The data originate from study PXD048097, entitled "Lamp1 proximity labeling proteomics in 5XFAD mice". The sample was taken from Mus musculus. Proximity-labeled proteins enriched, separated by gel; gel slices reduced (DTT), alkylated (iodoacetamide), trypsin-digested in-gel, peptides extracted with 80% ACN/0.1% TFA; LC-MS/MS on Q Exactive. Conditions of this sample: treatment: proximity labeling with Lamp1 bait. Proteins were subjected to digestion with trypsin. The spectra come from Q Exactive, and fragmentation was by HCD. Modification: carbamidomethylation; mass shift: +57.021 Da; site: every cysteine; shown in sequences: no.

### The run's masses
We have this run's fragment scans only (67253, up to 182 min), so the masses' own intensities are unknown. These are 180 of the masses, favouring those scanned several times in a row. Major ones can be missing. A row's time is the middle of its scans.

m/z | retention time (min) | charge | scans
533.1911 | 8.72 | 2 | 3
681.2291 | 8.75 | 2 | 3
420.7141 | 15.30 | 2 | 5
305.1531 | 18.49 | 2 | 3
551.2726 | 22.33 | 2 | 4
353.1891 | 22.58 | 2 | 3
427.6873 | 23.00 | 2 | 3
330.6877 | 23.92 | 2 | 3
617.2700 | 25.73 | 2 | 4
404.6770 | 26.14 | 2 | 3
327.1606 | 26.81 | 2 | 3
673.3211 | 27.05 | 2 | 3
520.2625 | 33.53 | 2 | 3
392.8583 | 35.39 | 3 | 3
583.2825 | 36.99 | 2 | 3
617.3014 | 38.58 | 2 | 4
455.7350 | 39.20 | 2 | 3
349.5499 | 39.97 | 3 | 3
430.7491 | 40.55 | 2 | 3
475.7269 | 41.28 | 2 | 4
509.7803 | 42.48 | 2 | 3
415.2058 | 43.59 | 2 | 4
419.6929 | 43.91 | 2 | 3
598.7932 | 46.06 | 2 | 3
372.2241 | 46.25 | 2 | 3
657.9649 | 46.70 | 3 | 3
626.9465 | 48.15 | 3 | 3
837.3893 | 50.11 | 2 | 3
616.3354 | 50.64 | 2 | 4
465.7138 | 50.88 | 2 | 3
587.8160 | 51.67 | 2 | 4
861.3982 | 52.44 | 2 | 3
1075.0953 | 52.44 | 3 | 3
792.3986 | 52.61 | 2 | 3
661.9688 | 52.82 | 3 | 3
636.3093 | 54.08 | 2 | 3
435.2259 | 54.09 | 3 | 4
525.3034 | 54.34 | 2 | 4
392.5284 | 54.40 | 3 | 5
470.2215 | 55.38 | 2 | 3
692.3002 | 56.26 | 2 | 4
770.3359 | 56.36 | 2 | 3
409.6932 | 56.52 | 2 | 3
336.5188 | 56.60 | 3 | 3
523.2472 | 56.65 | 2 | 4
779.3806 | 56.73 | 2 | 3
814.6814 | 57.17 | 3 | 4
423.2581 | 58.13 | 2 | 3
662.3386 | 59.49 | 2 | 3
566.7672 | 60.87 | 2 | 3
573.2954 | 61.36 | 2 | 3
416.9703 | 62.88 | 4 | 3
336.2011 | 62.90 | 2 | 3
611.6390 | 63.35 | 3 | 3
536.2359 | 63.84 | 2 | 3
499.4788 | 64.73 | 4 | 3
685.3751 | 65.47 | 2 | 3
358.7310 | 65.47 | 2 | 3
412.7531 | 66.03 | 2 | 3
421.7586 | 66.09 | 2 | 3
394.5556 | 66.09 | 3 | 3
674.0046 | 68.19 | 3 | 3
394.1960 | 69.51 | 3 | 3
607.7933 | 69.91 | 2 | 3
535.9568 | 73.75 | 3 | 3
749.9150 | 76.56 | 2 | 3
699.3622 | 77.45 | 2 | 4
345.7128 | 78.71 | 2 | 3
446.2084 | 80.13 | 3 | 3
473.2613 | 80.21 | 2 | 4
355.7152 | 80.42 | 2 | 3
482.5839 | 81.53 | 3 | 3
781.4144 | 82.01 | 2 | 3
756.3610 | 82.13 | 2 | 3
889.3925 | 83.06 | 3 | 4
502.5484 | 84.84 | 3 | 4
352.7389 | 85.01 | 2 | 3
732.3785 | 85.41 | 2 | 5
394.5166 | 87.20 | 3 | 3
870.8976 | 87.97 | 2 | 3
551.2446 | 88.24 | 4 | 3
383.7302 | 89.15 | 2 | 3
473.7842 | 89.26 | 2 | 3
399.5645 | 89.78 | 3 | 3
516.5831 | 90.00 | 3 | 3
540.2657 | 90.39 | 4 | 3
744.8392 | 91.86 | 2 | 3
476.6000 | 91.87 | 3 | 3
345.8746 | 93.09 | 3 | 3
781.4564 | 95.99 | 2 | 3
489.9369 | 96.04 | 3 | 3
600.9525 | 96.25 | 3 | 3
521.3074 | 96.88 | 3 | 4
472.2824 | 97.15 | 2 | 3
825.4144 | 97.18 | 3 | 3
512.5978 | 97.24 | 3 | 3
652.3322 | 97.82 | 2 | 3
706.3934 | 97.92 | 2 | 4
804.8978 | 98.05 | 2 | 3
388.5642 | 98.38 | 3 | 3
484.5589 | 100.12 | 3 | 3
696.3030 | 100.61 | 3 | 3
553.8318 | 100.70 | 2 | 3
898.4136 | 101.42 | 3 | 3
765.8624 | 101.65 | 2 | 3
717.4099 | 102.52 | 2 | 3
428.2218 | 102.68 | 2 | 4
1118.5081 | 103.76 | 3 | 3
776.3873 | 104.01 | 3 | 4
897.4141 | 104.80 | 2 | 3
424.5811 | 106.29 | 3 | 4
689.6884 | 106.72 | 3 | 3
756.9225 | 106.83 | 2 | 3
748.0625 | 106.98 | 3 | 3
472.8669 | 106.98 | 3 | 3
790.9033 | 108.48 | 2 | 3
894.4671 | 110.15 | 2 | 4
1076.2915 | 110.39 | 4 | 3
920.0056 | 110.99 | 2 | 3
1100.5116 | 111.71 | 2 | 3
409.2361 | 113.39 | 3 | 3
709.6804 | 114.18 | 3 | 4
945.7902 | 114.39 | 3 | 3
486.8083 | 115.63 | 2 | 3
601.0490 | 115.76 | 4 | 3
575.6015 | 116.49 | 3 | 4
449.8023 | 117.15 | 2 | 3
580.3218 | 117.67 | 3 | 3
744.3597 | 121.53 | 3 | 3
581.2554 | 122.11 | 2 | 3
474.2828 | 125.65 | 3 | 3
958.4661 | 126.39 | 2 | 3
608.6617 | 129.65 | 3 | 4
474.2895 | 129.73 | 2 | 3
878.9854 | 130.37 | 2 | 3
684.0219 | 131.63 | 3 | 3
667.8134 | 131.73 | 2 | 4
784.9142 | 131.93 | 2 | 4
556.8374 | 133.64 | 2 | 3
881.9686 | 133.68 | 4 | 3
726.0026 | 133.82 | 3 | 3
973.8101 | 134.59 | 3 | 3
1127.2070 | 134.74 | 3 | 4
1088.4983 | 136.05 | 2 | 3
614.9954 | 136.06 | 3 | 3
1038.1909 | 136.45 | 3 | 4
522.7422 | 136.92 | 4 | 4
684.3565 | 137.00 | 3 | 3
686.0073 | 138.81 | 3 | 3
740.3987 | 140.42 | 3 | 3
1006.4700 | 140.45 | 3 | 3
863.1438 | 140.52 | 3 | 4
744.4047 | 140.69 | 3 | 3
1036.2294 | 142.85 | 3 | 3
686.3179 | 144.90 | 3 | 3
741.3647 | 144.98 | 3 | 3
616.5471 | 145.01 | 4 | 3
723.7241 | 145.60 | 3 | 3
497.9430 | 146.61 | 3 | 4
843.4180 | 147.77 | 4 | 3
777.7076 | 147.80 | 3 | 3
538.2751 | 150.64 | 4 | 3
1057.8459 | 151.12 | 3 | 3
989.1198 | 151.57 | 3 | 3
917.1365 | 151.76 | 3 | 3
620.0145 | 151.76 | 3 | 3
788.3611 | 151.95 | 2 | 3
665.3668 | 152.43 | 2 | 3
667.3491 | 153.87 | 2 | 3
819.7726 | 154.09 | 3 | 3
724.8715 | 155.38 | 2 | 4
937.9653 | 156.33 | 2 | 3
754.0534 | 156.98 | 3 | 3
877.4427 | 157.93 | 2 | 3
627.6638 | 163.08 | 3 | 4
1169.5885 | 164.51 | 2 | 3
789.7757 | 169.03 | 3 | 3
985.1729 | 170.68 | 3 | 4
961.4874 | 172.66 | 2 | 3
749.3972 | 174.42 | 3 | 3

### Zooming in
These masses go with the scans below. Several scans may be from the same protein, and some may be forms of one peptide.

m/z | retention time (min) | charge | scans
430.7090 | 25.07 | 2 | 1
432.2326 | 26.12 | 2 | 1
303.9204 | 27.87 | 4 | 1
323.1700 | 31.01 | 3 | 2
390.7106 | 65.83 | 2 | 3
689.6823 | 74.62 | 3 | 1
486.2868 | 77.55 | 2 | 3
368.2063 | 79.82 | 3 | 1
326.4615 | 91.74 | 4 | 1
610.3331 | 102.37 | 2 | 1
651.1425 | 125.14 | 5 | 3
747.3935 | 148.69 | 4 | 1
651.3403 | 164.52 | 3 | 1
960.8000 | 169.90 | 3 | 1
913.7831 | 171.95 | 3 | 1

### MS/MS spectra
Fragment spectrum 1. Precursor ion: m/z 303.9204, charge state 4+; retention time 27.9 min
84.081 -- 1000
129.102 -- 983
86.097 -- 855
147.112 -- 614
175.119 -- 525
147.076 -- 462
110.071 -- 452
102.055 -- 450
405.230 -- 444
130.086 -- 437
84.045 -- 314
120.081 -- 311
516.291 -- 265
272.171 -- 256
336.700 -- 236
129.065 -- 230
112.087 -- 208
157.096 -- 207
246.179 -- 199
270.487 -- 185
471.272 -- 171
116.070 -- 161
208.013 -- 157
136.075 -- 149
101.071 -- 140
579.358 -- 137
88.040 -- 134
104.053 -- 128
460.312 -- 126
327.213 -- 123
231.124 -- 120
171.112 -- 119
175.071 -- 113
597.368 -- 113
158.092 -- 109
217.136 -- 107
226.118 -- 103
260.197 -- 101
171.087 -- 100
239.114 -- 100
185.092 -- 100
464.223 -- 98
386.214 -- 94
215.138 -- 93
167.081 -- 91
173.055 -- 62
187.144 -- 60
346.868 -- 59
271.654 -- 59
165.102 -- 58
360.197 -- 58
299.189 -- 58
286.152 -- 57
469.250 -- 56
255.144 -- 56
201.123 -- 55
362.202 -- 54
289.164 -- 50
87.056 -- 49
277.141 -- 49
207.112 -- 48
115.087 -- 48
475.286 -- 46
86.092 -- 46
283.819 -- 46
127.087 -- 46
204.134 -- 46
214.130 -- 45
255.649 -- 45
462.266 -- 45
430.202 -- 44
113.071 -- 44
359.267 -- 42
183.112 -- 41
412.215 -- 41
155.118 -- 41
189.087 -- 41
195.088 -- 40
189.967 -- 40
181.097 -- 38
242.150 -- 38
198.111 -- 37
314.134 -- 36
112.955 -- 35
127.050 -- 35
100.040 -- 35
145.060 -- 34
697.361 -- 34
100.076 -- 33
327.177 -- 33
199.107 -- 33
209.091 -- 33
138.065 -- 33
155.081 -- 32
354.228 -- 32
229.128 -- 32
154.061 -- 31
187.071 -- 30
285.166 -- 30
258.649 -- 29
Interpretation: SSPTDKHTLVK, 0.99
From: Plasma membrane calcium-transporting ATPase 2 (Atp2b2, Q9R0K7) (or a close relative)
Fragment annotation: 84.081 imm(K-NH3), 86.097 imm(L/I), 88.040 imm(D), 110.071 imm(H), 129.102 y1-H2O, 130.086 y1-NH3, 147.076 a2, 147.112 y1, 175.071 b2, 246.179 y2, 299.189 y5^2+, 314.134 int PTD, 346.868 y9^3+, 354.228 y6-H2O^2+, 359.267 y3, 460.312 y4, 462.266 y8-H2O^2+, 471.272 y8^2+, 579.358 y5-H2O, 597.368 y5

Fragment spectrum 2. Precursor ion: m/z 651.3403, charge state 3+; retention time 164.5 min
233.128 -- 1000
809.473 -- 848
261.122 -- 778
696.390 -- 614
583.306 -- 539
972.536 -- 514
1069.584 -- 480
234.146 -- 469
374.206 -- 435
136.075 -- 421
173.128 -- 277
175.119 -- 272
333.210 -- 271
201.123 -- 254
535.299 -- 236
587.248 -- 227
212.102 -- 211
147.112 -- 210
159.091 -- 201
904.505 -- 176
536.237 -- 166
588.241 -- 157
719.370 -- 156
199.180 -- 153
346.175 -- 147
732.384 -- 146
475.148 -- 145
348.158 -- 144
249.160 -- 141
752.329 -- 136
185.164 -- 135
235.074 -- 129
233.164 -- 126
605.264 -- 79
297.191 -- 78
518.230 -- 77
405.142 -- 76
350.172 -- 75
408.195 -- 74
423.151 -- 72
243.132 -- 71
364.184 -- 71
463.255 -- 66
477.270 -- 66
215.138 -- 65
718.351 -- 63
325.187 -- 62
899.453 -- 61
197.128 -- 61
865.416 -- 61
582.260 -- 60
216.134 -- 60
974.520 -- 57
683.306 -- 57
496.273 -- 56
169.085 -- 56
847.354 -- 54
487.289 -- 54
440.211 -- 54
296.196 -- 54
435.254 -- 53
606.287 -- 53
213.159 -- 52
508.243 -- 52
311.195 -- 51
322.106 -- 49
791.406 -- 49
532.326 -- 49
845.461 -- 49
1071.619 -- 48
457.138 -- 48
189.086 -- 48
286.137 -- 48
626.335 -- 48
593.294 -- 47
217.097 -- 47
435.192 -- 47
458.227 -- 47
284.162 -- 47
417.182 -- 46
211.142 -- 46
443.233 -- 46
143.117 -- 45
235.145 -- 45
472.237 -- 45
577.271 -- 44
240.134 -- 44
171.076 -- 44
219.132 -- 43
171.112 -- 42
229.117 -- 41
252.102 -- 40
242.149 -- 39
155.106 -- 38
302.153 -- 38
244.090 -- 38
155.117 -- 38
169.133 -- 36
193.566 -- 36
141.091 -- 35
Interpretation: TSSM[+15.9949]IFSIPYIISYVSK, 0.99
From: Oxaloacetate tautomerase FAHD1, mitochondrial (Fahd1, Q8R0F8)
Fragment annotation: 136.075 imm(Y), 147.112 y1, 171.076 b2-H2O, 189.086 b2, 216.134 y2-H2O, 234.146 y2, 322.106 int SSM[+15.9949], 333.210 y3, 346.175 int ISY-H2O, 348.158 int SM[+15.9949]I, 350.172 int SYV, 364.184 int ISY, 374.206 int IPY, 405.142 b4-H2O, 408.195 int M[+15.9949]IF, 423.151 b4, 435.192 int SSM[+15.9949]I, 463.255 int ISYV, 472.237 b5-CH4SO, 477.270 int YIIS, 487.289 int IPYI, 496.273 y4, 508.243 a5, 518.230 b5-H2O, 535.299 y9^2+, 536.237 b5, 583.306 y5, 683.306 b6, 696.390 y6, 752.329 b7-H2O, 809.473 y7, 865.416 b8-H2O, 972.536 y8, 1069.584 y9

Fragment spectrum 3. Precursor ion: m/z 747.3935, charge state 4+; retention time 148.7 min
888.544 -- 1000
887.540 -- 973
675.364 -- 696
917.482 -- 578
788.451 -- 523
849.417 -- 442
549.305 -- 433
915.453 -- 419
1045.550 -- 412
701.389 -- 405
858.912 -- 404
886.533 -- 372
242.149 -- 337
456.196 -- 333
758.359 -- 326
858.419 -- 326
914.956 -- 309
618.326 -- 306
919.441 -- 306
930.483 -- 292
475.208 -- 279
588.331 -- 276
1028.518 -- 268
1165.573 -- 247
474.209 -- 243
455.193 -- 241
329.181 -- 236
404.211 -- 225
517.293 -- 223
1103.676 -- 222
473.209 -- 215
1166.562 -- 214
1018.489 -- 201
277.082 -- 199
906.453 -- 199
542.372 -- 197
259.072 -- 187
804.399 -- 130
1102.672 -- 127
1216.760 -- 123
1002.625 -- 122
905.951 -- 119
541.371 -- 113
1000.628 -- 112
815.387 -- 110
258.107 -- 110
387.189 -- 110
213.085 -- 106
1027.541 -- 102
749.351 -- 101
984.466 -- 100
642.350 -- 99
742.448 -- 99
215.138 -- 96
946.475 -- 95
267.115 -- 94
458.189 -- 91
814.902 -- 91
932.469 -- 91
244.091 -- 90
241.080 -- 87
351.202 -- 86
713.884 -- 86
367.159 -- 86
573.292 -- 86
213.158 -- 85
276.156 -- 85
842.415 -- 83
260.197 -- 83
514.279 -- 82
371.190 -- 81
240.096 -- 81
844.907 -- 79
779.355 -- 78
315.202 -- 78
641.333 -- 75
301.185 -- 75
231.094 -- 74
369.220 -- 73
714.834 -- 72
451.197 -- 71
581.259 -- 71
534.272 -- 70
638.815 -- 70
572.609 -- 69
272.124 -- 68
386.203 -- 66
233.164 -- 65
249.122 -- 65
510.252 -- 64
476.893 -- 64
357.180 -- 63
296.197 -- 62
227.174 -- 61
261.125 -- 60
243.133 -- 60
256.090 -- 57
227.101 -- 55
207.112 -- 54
Interpretation: RLESSKPPGDVDM[+15.9949]SLSLLQEISALQEK, 0.99
From: CAP-Gly domain-containing linker protein 1 (Clip1, Q922J3)
Fragment annotation: 272.124 int GDV, 276.156 y2, 329.181 y6-H2O^2+, 351.202 b6^2+, 367.159 int PPGD, 371.190 int LQE, 386.203 y3-H2O, 387.189 y3-NH3, 404.211 y3, 476.893 b13^3+, 514.279 y9-H2O^2+, 517.293 y4, 534.272 b10^2+, 572.609 b16^3+, 573.292 b5, 588.331 y5, 641.333 b12^2+, 675.364 y6, 701.389 b6, 714.834 b13^2+, 749.351 b14-H2O^2+, 758.359 b14^2+, 788.451 y7, 814.902 b15^2+, 849.417 b16-H2O^2+, 858.419 b16^2+, 905.951 b17-H2O^2+, 906.453 y25^3+, 914.956 b17^2+, 915.453 b17^2+ M+1, 917.482 y8, 1027.541 y9-H2O, 1028.518 y9-NH3, 1045.550 y9

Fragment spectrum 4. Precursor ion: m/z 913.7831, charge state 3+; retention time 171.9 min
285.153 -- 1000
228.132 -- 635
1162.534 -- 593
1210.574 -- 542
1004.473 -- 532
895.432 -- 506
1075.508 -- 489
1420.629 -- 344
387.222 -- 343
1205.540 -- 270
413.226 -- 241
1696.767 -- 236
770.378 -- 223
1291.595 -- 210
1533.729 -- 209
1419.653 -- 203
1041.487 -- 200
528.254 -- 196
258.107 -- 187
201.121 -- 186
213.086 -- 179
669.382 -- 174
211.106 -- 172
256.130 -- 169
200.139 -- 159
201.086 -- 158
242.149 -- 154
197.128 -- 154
Interpretation: INGIFEQLGAYIQ[+0.9840]ESASFLEDTHR, 0.55; or INGIFEQLGAYIQESASFLEDTHR as its M+1 isotope, 0.35
From: Mitofusin-2 (Mfn2, Q80U63)
Fragment annotation (best match): 200.139 a2, 211.106 b2-NH3, 228.132 b2, 242.149 int QL, 258.107 int EQ, 285.153 b3, 413.226 y3, 528.254 y4, 770.378 y6, 1004.473 y8, 1075.508 y9, 1162.534 y10, 1291.595 y11, 1420.629 y12, 1533.729 y13, 1696.767 y14

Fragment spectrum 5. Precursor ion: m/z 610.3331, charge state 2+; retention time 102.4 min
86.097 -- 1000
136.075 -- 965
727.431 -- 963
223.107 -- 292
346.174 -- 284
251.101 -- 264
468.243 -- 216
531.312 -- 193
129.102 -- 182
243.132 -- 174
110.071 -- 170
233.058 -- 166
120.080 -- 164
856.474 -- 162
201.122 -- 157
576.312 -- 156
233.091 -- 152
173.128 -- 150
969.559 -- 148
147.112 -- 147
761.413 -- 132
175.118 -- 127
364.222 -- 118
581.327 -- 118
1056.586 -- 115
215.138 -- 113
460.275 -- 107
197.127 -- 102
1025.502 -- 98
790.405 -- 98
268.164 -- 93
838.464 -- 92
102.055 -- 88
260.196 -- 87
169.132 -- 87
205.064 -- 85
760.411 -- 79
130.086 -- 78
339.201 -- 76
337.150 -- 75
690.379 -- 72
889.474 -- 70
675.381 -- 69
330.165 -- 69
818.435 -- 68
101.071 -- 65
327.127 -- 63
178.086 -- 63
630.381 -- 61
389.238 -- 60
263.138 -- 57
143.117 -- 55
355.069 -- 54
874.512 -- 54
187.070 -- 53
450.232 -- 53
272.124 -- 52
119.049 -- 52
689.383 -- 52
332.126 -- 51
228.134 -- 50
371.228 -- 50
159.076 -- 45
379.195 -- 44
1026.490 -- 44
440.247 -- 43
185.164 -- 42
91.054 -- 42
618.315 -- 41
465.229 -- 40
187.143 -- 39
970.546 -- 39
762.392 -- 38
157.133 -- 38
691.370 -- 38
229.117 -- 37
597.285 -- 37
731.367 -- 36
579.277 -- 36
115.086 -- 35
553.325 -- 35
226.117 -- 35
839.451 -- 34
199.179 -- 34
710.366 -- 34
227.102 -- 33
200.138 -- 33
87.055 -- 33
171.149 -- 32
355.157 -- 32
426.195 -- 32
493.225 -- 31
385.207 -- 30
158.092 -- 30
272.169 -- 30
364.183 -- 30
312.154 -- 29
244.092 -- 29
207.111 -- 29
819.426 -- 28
Interpretation: YSLEPVAAELK, 0.99
From: Phosphoglycerate kinase 1 (Pgk1, P09411)
Fragment annotation: 86.097 imm(L/I), 102.055 imm(E), 129.102 y1-H2O, 130.086 y1-NH3, 136.075 imm(Y), 147.112 y1, 169.132 int PV-CO, 173.128 int SL-CO, 197.127 int PV, 201.122 int SL, 215.138 int LE-CO, 223.107 a2, 227.102 int EP, 233.091 b2-H2O, 243.132 int LE, 251.101 b2, 260.196 y2, 268.164 int PVA, 272.124 int AAE, 312.154 int SLE-H2O, 330.165 int SLE, 339.201 int PVAA, 346.174 b3-H2O, 364.183 b3, 364.222 y7^2+, 371.228 y3-H2O, 385.207 int AAEL, 389.238 y3, 460.275 y4, 465.229 a4, 468.243 int PVAAE, 493.225 b4, 531.312 y5, 581.327 int PVAAEL, 630.381 y6, 727.431 y7, 838.464 y8-H2O, 839.451 y8-NH3, 856.474 y8, 969.559 y9, 1056.586 y10

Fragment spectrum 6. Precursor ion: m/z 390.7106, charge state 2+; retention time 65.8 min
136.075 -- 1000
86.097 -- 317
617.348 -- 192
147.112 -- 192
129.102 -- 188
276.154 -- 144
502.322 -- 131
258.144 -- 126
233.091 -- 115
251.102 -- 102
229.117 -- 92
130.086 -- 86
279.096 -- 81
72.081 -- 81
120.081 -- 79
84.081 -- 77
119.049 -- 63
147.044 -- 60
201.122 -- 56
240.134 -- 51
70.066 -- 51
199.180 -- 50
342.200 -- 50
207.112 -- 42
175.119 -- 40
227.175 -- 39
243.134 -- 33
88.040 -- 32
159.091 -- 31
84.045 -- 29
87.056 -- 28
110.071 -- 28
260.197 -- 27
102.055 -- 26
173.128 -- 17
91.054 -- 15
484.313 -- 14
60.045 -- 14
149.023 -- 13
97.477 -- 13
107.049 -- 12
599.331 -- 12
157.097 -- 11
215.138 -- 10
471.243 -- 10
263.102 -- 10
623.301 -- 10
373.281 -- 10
Interpretation: not identified

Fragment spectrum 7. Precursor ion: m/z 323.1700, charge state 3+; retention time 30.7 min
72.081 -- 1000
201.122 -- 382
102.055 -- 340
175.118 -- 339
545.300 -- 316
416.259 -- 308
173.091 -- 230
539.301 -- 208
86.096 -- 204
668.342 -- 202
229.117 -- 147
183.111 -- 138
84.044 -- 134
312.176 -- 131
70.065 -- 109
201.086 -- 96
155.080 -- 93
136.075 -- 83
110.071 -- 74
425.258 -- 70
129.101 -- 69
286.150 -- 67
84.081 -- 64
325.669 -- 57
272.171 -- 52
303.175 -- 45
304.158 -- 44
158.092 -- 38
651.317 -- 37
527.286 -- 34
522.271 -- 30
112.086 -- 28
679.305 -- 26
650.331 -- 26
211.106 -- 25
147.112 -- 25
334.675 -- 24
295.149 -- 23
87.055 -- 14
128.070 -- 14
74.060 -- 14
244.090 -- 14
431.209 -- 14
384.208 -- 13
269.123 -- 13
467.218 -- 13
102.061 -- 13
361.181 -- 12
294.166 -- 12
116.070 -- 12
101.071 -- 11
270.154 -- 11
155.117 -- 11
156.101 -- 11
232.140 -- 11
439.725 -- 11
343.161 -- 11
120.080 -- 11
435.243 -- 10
Interpretation: AEVENLHR, 0.99
From: Myelin-oligodendrocyte glycoprotein (Mog, Q61885)
Fragment annotation: 72.081 imm(V), 84.044 imm(E-H2O), 86.096 imm(L/I), 87.055 imm(N), 102.055 imm(E), 110.071 imm(H), 112.086 imm(R-NH3), 158.092 y1-NH3, 173.091 a2, 175.118 y1, 201.086 b2, 201.122 int EV-CO, 211.106 int EV-H2O, 229.117 int EV, 244.090 int EN, 270.154 y4^2+, 294.166 y2-H2O, 295.149 y2-NH3, 312.176 y2, 325.669 y5-H2O^2+, 334.675 y5^2+, 343.161 int VEN, 384.208 y6^2+, 425.258 y3, 439.725 y7-H2O^2+, 522.271 y4-NH3, 539.301 y4, 650.331 y5-H2O, 651.317 y5-NH3, 668.342 y5

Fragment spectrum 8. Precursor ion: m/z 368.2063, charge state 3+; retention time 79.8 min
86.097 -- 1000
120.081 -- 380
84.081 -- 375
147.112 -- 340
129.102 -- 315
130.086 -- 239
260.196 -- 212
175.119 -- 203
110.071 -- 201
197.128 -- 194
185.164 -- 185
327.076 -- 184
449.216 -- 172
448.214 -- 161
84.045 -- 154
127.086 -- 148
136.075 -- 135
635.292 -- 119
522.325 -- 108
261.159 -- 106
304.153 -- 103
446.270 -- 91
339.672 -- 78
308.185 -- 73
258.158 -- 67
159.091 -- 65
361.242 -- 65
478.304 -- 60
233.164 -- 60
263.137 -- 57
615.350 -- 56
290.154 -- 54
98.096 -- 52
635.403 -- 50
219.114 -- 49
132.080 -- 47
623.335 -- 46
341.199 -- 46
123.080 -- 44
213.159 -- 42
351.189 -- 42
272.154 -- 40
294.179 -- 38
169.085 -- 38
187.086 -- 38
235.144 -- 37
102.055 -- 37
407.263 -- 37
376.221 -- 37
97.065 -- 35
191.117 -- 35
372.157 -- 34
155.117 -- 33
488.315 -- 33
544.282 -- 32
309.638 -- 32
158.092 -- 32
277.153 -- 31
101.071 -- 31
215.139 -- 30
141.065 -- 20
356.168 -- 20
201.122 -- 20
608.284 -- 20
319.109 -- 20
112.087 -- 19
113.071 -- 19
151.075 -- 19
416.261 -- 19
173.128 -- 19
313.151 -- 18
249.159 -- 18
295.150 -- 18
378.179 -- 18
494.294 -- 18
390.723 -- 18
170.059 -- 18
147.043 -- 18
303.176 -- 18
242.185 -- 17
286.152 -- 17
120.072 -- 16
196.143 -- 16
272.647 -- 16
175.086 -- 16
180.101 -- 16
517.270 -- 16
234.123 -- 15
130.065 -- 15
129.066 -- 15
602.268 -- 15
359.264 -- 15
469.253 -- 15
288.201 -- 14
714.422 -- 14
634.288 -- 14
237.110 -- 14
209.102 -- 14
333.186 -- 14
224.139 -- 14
Interpretation: QLM[+15.9949]VHAFIK, 0.99
From: Dual specificity mitogen-activated protein kinase kinase 1 (Map2k1, P31938)
Fragment annotation: 84.045 imm(Q-NH3), 84.081 imm(K-NH3), 86.097 imm(L/I), 101.071 a1, 110.071 imm(H), 120.081 imm(F), 129.102 y1-H2O, 130.086 y1-NH3, 147.112 y1, 224.139 b2-H2O, 242.185 y2-H2O, 260.196 y2, 304.153 b5-H2O^2+, 308.185 y5^2+, 339.672 b6-H2O^2+, 356.168 int HAF, 372.157 b3-NH3, 407.263 y3, 469.253 int HAFI, 478.304 y4, 608.284 b5-NH3, 615.350 y5, 714.422 y6

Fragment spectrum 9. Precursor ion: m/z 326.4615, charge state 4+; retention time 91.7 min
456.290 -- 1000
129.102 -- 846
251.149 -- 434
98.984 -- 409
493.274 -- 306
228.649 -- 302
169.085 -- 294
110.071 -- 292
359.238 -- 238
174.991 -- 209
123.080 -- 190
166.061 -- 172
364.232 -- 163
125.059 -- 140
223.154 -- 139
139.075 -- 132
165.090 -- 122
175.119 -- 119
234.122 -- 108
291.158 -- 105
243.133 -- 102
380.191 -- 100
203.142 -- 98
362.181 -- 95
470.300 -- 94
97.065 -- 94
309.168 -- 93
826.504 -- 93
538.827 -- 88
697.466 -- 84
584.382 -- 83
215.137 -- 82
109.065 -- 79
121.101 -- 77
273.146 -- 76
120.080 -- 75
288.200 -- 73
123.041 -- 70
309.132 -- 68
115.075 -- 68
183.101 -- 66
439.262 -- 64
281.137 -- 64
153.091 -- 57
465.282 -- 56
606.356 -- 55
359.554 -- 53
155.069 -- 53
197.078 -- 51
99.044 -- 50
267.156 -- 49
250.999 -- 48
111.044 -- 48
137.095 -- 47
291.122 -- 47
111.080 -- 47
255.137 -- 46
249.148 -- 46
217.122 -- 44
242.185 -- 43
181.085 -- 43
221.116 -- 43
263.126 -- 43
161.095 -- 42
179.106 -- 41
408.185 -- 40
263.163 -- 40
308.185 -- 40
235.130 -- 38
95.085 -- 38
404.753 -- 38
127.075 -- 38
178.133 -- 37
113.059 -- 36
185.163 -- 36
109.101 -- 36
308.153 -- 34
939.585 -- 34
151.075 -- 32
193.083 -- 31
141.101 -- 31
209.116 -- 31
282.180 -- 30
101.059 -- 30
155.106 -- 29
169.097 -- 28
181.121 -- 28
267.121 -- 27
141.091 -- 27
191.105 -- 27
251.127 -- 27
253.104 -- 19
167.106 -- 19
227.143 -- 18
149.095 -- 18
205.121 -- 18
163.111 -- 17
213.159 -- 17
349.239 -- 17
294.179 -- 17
Interpretation: LIHLEIKPAIR, 0.99
From: Dual specificity mitogen-activated protein kinase kinase 1 (Map2k1, P31938)
Fragment annotation: 110.071 imm(H), 175.119 y1, 228.649 y4^2+, 282.180 int PAI, 288.200 y2, 349.239 y6^2+, 359.238 y3, 359.554 y9^3+, 362.181 int HLE-H2O, 364.232 b3, 380.191 int HLE, 404.753 y7-H2O^2+, 439.262 y4-NH3, 456.290 y4, 470.300 y8^2+, 493.274 int IHLE, 538.827 y9^2+, 584.382 y5, 606.356 b5, 697.466 y6, 826.504 y7, 939.585 y8

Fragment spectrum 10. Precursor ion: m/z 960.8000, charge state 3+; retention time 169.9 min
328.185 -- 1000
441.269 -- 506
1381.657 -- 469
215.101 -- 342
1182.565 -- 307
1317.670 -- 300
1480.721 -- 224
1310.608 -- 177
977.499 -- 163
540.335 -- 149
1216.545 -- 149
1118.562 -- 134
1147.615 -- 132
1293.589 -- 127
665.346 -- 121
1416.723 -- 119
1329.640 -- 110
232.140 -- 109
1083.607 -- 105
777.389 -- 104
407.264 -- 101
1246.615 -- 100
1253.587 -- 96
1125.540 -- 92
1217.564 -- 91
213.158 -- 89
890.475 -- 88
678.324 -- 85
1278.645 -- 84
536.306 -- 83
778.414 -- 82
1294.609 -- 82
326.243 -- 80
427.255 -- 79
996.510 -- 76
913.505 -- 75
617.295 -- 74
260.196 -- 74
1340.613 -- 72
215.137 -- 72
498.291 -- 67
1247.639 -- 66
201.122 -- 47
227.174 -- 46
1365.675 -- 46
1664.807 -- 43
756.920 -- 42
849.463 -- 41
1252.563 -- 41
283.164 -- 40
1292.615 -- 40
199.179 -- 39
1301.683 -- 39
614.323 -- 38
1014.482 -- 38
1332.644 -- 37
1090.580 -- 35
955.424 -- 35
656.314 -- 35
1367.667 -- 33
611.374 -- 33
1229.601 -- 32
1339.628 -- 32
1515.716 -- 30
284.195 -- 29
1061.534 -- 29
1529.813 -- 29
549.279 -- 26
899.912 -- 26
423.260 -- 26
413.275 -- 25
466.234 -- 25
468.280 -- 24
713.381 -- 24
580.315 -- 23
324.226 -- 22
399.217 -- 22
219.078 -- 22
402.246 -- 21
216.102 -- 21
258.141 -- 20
Interpretation: LQGTHYSVQSDIWSMGLSLVEM[+15.9949]AVGR, 0.90
From: Dual specificity mitogen-activated protein kinase kinase 1 (Map2k1, P31938)
Fragment annotation: 232.140 y2, 402.246 y4, 549.279 y5, 614.323 y6-CH4SO, 656.314 b12-H2O^2+, 678.324 y6, 777.389 y7, 890.475 y8, 913.505 y9-CH4SO, 977.499 y9, 996.510 b9-H2O, 1014.482 b9, 1083.607 y11-CH4SO, 1090.580 y10, 1147.615 y11, 1216.545 b11, 1278.645 y12, 1301.683 y13-CH4SO, 1329.640 b12, 1365.675 y13, 1515.716 b13
Looks chimeric with: DVLLVAQGEM[+15.9949]ALEEFLK [z=2] - 215.101 b2, 260.196 y2, 328.185 b3, 407.264 y3, 441.269 b4, 536.306 y4, 540.335 b5, 611.374 b6, 665.346 y5, 849.463 y7, 1125.540 y9, 1182.565 y10, 1381.657 y12, 1480.721 y13

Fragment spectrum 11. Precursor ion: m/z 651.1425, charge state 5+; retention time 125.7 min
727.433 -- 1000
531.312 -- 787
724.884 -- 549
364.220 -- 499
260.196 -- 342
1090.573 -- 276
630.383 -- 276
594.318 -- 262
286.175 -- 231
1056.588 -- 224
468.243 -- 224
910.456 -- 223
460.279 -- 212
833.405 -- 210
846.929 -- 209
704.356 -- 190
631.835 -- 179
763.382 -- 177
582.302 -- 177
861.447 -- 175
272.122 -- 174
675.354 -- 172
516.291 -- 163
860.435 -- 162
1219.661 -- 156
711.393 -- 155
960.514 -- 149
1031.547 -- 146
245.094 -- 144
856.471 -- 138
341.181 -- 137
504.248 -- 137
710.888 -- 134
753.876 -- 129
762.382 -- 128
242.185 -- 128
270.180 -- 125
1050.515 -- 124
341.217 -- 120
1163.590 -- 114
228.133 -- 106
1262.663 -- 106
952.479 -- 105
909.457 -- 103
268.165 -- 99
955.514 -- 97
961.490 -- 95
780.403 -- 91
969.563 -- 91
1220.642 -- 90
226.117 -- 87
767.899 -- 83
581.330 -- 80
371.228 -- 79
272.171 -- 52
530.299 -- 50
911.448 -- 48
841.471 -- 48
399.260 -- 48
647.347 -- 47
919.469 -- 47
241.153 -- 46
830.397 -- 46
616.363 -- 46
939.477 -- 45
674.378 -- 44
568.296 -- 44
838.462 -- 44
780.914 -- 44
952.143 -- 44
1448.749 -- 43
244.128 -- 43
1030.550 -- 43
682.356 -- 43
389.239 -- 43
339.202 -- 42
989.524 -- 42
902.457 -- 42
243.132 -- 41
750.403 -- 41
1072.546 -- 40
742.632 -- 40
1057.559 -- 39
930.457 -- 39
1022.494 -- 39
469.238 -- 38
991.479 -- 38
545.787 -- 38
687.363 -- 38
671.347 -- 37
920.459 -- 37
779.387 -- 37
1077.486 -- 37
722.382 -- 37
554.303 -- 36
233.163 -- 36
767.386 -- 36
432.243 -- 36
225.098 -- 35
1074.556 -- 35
Relative to scan 5, the neutral mass is about 2032.02 Da heavier. Shared peaks include that scan's y4, y5, y6, y7, y7^2+, y8, y9 and y10.
Interpretation: SVVLMSHLGRPDGVPM[+15.9949]PDKYSLEPVAAELK, 0.99
From: Phosphoglycerate kinase 1 (Pgk1, P09411)
Fragment annotation: 225.098 int SH, 242.185 y2-H2O, 243.132 int LE, 244.128 int DK, 245.094 int PM[+15.9949], 260.196 y2, 268.165 b3-H2O, 272.122 int DGV, 286.175 b3, 339.202 int PVAA, 341.181 int PDK, 364.220 y7^2+, 371.228 y3-H2O, 389.239 y3, 399.260 b4, 460.279 y4, 468.243 int PVAAE, 530.299 b5, 531.312 y5, 581.330 int PVAAEL, 630.383 y6, 674.378 y12^2+, 675.354 b13^2+, 704.356 int PDKYSL, 724.884 b14^2+, 727.433 y7, 838.462 y8-H2O, 846.929 b16^2+, 856.471 y8, 902.457 y16^2+, 969.563 y9, 1056.588 y10, 1219.661 y11, 1448.749 b14

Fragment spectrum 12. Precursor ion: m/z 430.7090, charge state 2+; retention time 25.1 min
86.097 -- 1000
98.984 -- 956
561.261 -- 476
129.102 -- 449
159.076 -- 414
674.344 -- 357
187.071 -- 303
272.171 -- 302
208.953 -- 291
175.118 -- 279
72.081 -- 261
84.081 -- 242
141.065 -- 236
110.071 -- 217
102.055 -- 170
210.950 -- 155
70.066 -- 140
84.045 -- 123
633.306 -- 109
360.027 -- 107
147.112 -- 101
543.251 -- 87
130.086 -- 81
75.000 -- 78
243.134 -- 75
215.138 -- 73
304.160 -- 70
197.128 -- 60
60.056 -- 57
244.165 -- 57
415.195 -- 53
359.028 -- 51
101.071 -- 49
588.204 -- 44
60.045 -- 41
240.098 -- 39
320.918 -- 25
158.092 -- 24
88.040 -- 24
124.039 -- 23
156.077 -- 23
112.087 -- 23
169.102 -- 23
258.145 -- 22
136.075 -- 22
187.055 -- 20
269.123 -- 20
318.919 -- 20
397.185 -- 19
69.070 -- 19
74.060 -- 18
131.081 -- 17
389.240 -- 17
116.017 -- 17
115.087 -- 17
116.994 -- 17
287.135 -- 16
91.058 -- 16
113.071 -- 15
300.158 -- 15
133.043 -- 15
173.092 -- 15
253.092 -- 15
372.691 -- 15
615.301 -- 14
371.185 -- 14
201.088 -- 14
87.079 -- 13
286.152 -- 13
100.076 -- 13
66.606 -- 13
Interpretation: GEIEQER, 0.85
From: Plasma membrane calcium-transporting ATPase 2 (Atp2b2, Q9R0K7) (or a close relative)
Fragment annotation: 84.045 imm(E-H2O), 86.097 imm(L/I), 101.071 imm(Q), 102.055 imm(E), 112.087 imm(R-NH3), 158.092 y1-NH3, 159.076 a2, 175.118 y1, 187.071 b2, 286.152 y2-H2O, 287.135 y2-NH3, 300.158 b3, 304.160 y2, 415.195 y3-NH3, 543.251 y4-H2O, 561.261 y4, 674.344 y5

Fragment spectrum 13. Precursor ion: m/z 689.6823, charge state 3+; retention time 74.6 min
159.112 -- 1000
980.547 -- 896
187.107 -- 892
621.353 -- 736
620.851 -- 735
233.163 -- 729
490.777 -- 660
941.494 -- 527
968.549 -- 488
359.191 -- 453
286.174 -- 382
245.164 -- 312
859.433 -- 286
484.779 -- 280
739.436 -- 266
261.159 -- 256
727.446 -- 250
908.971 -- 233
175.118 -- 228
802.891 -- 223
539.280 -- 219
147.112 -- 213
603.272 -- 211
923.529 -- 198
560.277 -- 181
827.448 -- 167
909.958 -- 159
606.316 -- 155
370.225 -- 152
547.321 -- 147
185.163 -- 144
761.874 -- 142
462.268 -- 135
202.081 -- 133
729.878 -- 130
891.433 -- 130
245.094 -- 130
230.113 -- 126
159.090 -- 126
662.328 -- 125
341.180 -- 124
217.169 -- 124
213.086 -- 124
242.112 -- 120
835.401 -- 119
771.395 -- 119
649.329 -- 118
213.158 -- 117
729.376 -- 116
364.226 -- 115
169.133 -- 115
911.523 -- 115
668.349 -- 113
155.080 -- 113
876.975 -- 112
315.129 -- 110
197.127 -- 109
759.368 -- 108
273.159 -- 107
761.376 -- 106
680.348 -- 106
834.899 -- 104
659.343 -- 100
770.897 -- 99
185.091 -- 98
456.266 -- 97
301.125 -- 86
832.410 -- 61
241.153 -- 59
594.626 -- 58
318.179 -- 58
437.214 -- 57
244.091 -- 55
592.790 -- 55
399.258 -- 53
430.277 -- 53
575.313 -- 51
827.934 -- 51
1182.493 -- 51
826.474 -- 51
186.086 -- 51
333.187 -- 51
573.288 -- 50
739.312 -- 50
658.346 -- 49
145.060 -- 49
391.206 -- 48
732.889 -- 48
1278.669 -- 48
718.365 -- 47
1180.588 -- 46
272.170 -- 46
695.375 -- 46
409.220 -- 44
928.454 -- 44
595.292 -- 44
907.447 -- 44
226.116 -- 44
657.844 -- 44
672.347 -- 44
Interpretation: SVVLM[+15.9949]SHLGRPDGVPM[+15.9949]PDK, 0.99
From: Phosphoglycerate kinase 1 (Pgk1, P09411)
Fragment annotation: 147.112 y1, 159.112 a2, 187.107 b2, 286.174 b3, 341.180 y3-H2O, 359.191 y3, 399.258 b4, 539.280 y5-CH4SO, 592.790 y11^2+, 594.626 y16^3+, 603.272 y5, 649.329 y12^2+, 668.349 precursor-CH4SO^3+, 729.376 y14-CH4SO^2+, 729.878 y14-CH4SO^2+ M+1, 732.889 b14^2+, 759.368 y7, 761.376 y14^2+, 761.874 y14^2+ M+1, 802.891 y15-CH4SO^2+, 834.899 y15^2+, 835.401 y15^2+ M+1, 859.433 y16-CH4SO^2+, 891.433 y16^2+, 907.447 y9-CH4SO

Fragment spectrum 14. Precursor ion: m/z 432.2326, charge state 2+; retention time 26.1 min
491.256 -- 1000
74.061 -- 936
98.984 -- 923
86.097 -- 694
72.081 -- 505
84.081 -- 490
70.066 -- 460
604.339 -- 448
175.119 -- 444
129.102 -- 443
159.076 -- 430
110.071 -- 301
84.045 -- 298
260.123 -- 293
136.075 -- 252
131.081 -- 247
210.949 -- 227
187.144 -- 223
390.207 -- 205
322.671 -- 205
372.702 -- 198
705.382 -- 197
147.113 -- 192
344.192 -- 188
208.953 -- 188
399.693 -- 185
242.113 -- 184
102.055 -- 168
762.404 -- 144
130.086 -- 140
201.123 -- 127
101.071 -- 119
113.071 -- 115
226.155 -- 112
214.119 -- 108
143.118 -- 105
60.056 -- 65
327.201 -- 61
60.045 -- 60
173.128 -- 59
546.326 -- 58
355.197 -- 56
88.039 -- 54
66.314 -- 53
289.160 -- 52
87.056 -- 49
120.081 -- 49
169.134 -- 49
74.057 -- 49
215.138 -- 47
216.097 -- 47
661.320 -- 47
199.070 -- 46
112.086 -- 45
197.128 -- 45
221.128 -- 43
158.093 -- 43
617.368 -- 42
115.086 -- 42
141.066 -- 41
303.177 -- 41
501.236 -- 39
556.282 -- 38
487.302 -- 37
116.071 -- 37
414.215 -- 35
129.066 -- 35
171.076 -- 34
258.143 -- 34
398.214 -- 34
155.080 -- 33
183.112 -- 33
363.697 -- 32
Interpretation: TGTLTTNR, 0.65; or TGTLTSQR, 0.35
From: Plasma membrane calcium-transporting ATPase 2 (Atp2b2, Q9R0K7), if the peptide is right
Fragment annotation (best match): 74.061 a1, 86.097 imm(L/I), 87.056 imm(N), 112.086 imm(R-NH3), 131.081 a2, 141.066 b2-H2O, 158.093 y1-NH3, 159.076 b2, 175.119 y1, 187.144 int TL-CO, 197.128 int TL-H2O, 215.138 int TL, 216.097 int TN, 242.113 b3-H2O, 260.123 b3, 289.160 y2, 344.192 y6-H2O^2+, 355.197 b4-H2O, 372.702 y7-H2O^2+, 390.207 y3, 491.256 y4, 604.339 y5, 705.382 y6, 762.404 y7

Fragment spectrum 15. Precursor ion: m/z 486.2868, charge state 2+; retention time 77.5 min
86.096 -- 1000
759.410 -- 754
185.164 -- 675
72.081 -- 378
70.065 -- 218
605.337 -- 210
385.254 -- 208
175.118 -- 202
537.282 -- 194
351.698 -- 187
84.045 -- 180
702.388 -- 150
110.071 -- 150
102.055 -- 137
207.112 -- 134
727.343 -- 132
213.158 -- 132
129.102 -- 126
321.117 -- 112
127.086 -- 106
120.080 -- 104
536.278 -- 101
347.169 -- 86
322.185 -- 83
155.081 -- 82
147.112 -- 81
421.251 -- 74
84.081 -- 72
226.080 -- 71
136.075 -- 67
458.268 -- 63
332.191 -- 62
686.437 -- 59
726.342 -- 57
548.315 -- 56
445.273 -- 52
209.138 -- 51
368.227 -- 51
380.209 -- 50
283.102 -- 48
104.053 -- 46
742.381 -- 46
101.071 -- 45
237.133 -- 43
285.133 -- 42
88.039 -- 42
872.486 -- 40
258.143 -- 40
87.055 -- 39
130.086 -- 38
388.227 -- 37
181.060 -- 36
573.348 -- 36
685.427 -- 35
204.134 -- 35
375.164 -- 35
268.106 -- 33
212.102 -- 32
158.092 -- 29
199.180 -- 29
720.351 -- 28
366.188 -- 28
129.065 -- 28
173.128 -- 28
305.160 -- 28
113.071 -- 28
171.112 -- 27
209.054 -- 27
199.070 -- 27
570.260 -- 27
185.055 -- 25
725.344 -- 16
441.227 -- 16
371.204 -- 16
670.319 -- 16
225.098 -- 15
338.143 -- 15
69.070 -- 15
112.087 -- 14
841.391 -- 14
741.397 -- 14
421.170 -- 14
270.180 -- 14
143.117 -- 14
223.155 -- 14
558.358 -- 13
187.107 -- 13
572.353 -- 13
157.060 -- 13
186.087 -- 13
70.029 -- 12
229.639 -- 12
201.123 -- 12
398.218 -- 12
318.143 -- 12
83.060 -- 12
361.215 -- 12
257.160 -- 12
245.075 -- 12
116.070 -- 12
Interpretation: VIGPGYPIR, 0.99
From: Myelin-oligodendrocyte glycoprotein (Mog, Q61885)
Fragment annotation: 70.065 imm(P), 72.081 imm(V), 86.096 imm(L/I), 112.087 imm(R-NH3), 127.086 int GP-CO, 136.075 imm(Y), 143.117 int IG-CO, 155.081 int GP, 158.092 y1-NH3, 171.112 int IG, 175.118 y1, 185.164 a2, 212.102 int GPG, 213.158 b2, 270.180 b3, 318.143 int PGY, 351.698 y6^2+, 368.227 y3-NH3, 375.164 int GPGY, 380.209 y7^2+, 385.254 y3, 548.315 y4, 605.337 y5, 702.388 y6, 742.381 y7-NH3, 759.410 y7, 872.486 y8

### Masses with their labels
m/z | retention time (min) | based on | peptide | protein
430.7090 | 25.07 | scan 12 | GEIEQER | Atp2b2 (or a close relative)
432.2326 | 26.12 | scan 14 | TGTLTTNR (uncertain) | Atp2b2, if the peptide is right
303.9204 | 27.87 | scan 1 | SSPTDKHTLVK | Atp2b2 (or a close relative)
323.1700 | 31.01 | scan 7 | AEVENLHR | Mog
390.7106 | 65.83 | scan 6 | unassigned | -
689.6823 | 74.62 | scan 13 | SVVLM[+15.9949]SHLGRPDGVPM[+15.9949]PDK | Pgk1
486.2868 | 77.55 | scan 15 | VIGPGYPIR | Mog
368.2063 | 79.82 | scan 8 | QLM[+15.9949]VHAFIK | Map2k1
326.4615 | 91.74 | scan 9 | LIHLEIKPAIR | Map2k1
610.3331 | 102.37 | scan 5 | YSLEPVAAELK | Pgk1
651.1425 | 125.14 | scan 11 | SVVLMSHLGRPDGVPM[+15.9949]PDKYSLEPVAAELK | Pgk1
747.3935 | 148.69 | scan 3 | RLESSKPPGDVDM[+15.9949]SLSLLQEISALQEK | Clip1
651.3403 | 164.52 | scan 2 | TSSM[+15.9949]IFSIPYIISYVSK | Fahd1
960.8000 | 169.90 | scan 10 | LQGTHYSVQSDIWSMGLSLVEM[+15.9949]AVGR | Map2k1
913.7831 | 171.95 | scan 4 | INGIFEQLGAYIQ[+0.9840]ESASFLEDTHR (uncertain) | Mfn2

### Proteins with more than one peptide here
- Scans 1 and 12: 2 peptides of Plasma membrane calcium-transporting ATPase 2 (Atp2b2, Q9R0K7). These scans cover residues 726-732 and 746-756 of its 1198 residues. Each could also come from a close relative. Scan 14 may belong here too.
- Scans 5, 11 and 13: 3 peptides of Phosphoglycerate kinase 1 (Pgk1, P09411). These scans cover residues 57-86 of its 417 residues.
- Scans 7 and 15: 2 peptides of Myelin-oligodendrocyte glycoprotein (Mog, Q61885). These scans cover residues 33-41 and 187-194 of its 246 residues.
- Scans 8, 9 and 10: 3 peptides of Dual specificity mitogen-activated protein kinase kinase 1 (Map2k1, P31938). These scans cover residues 98-108, 235-260 and 354-362 of its 393 residues.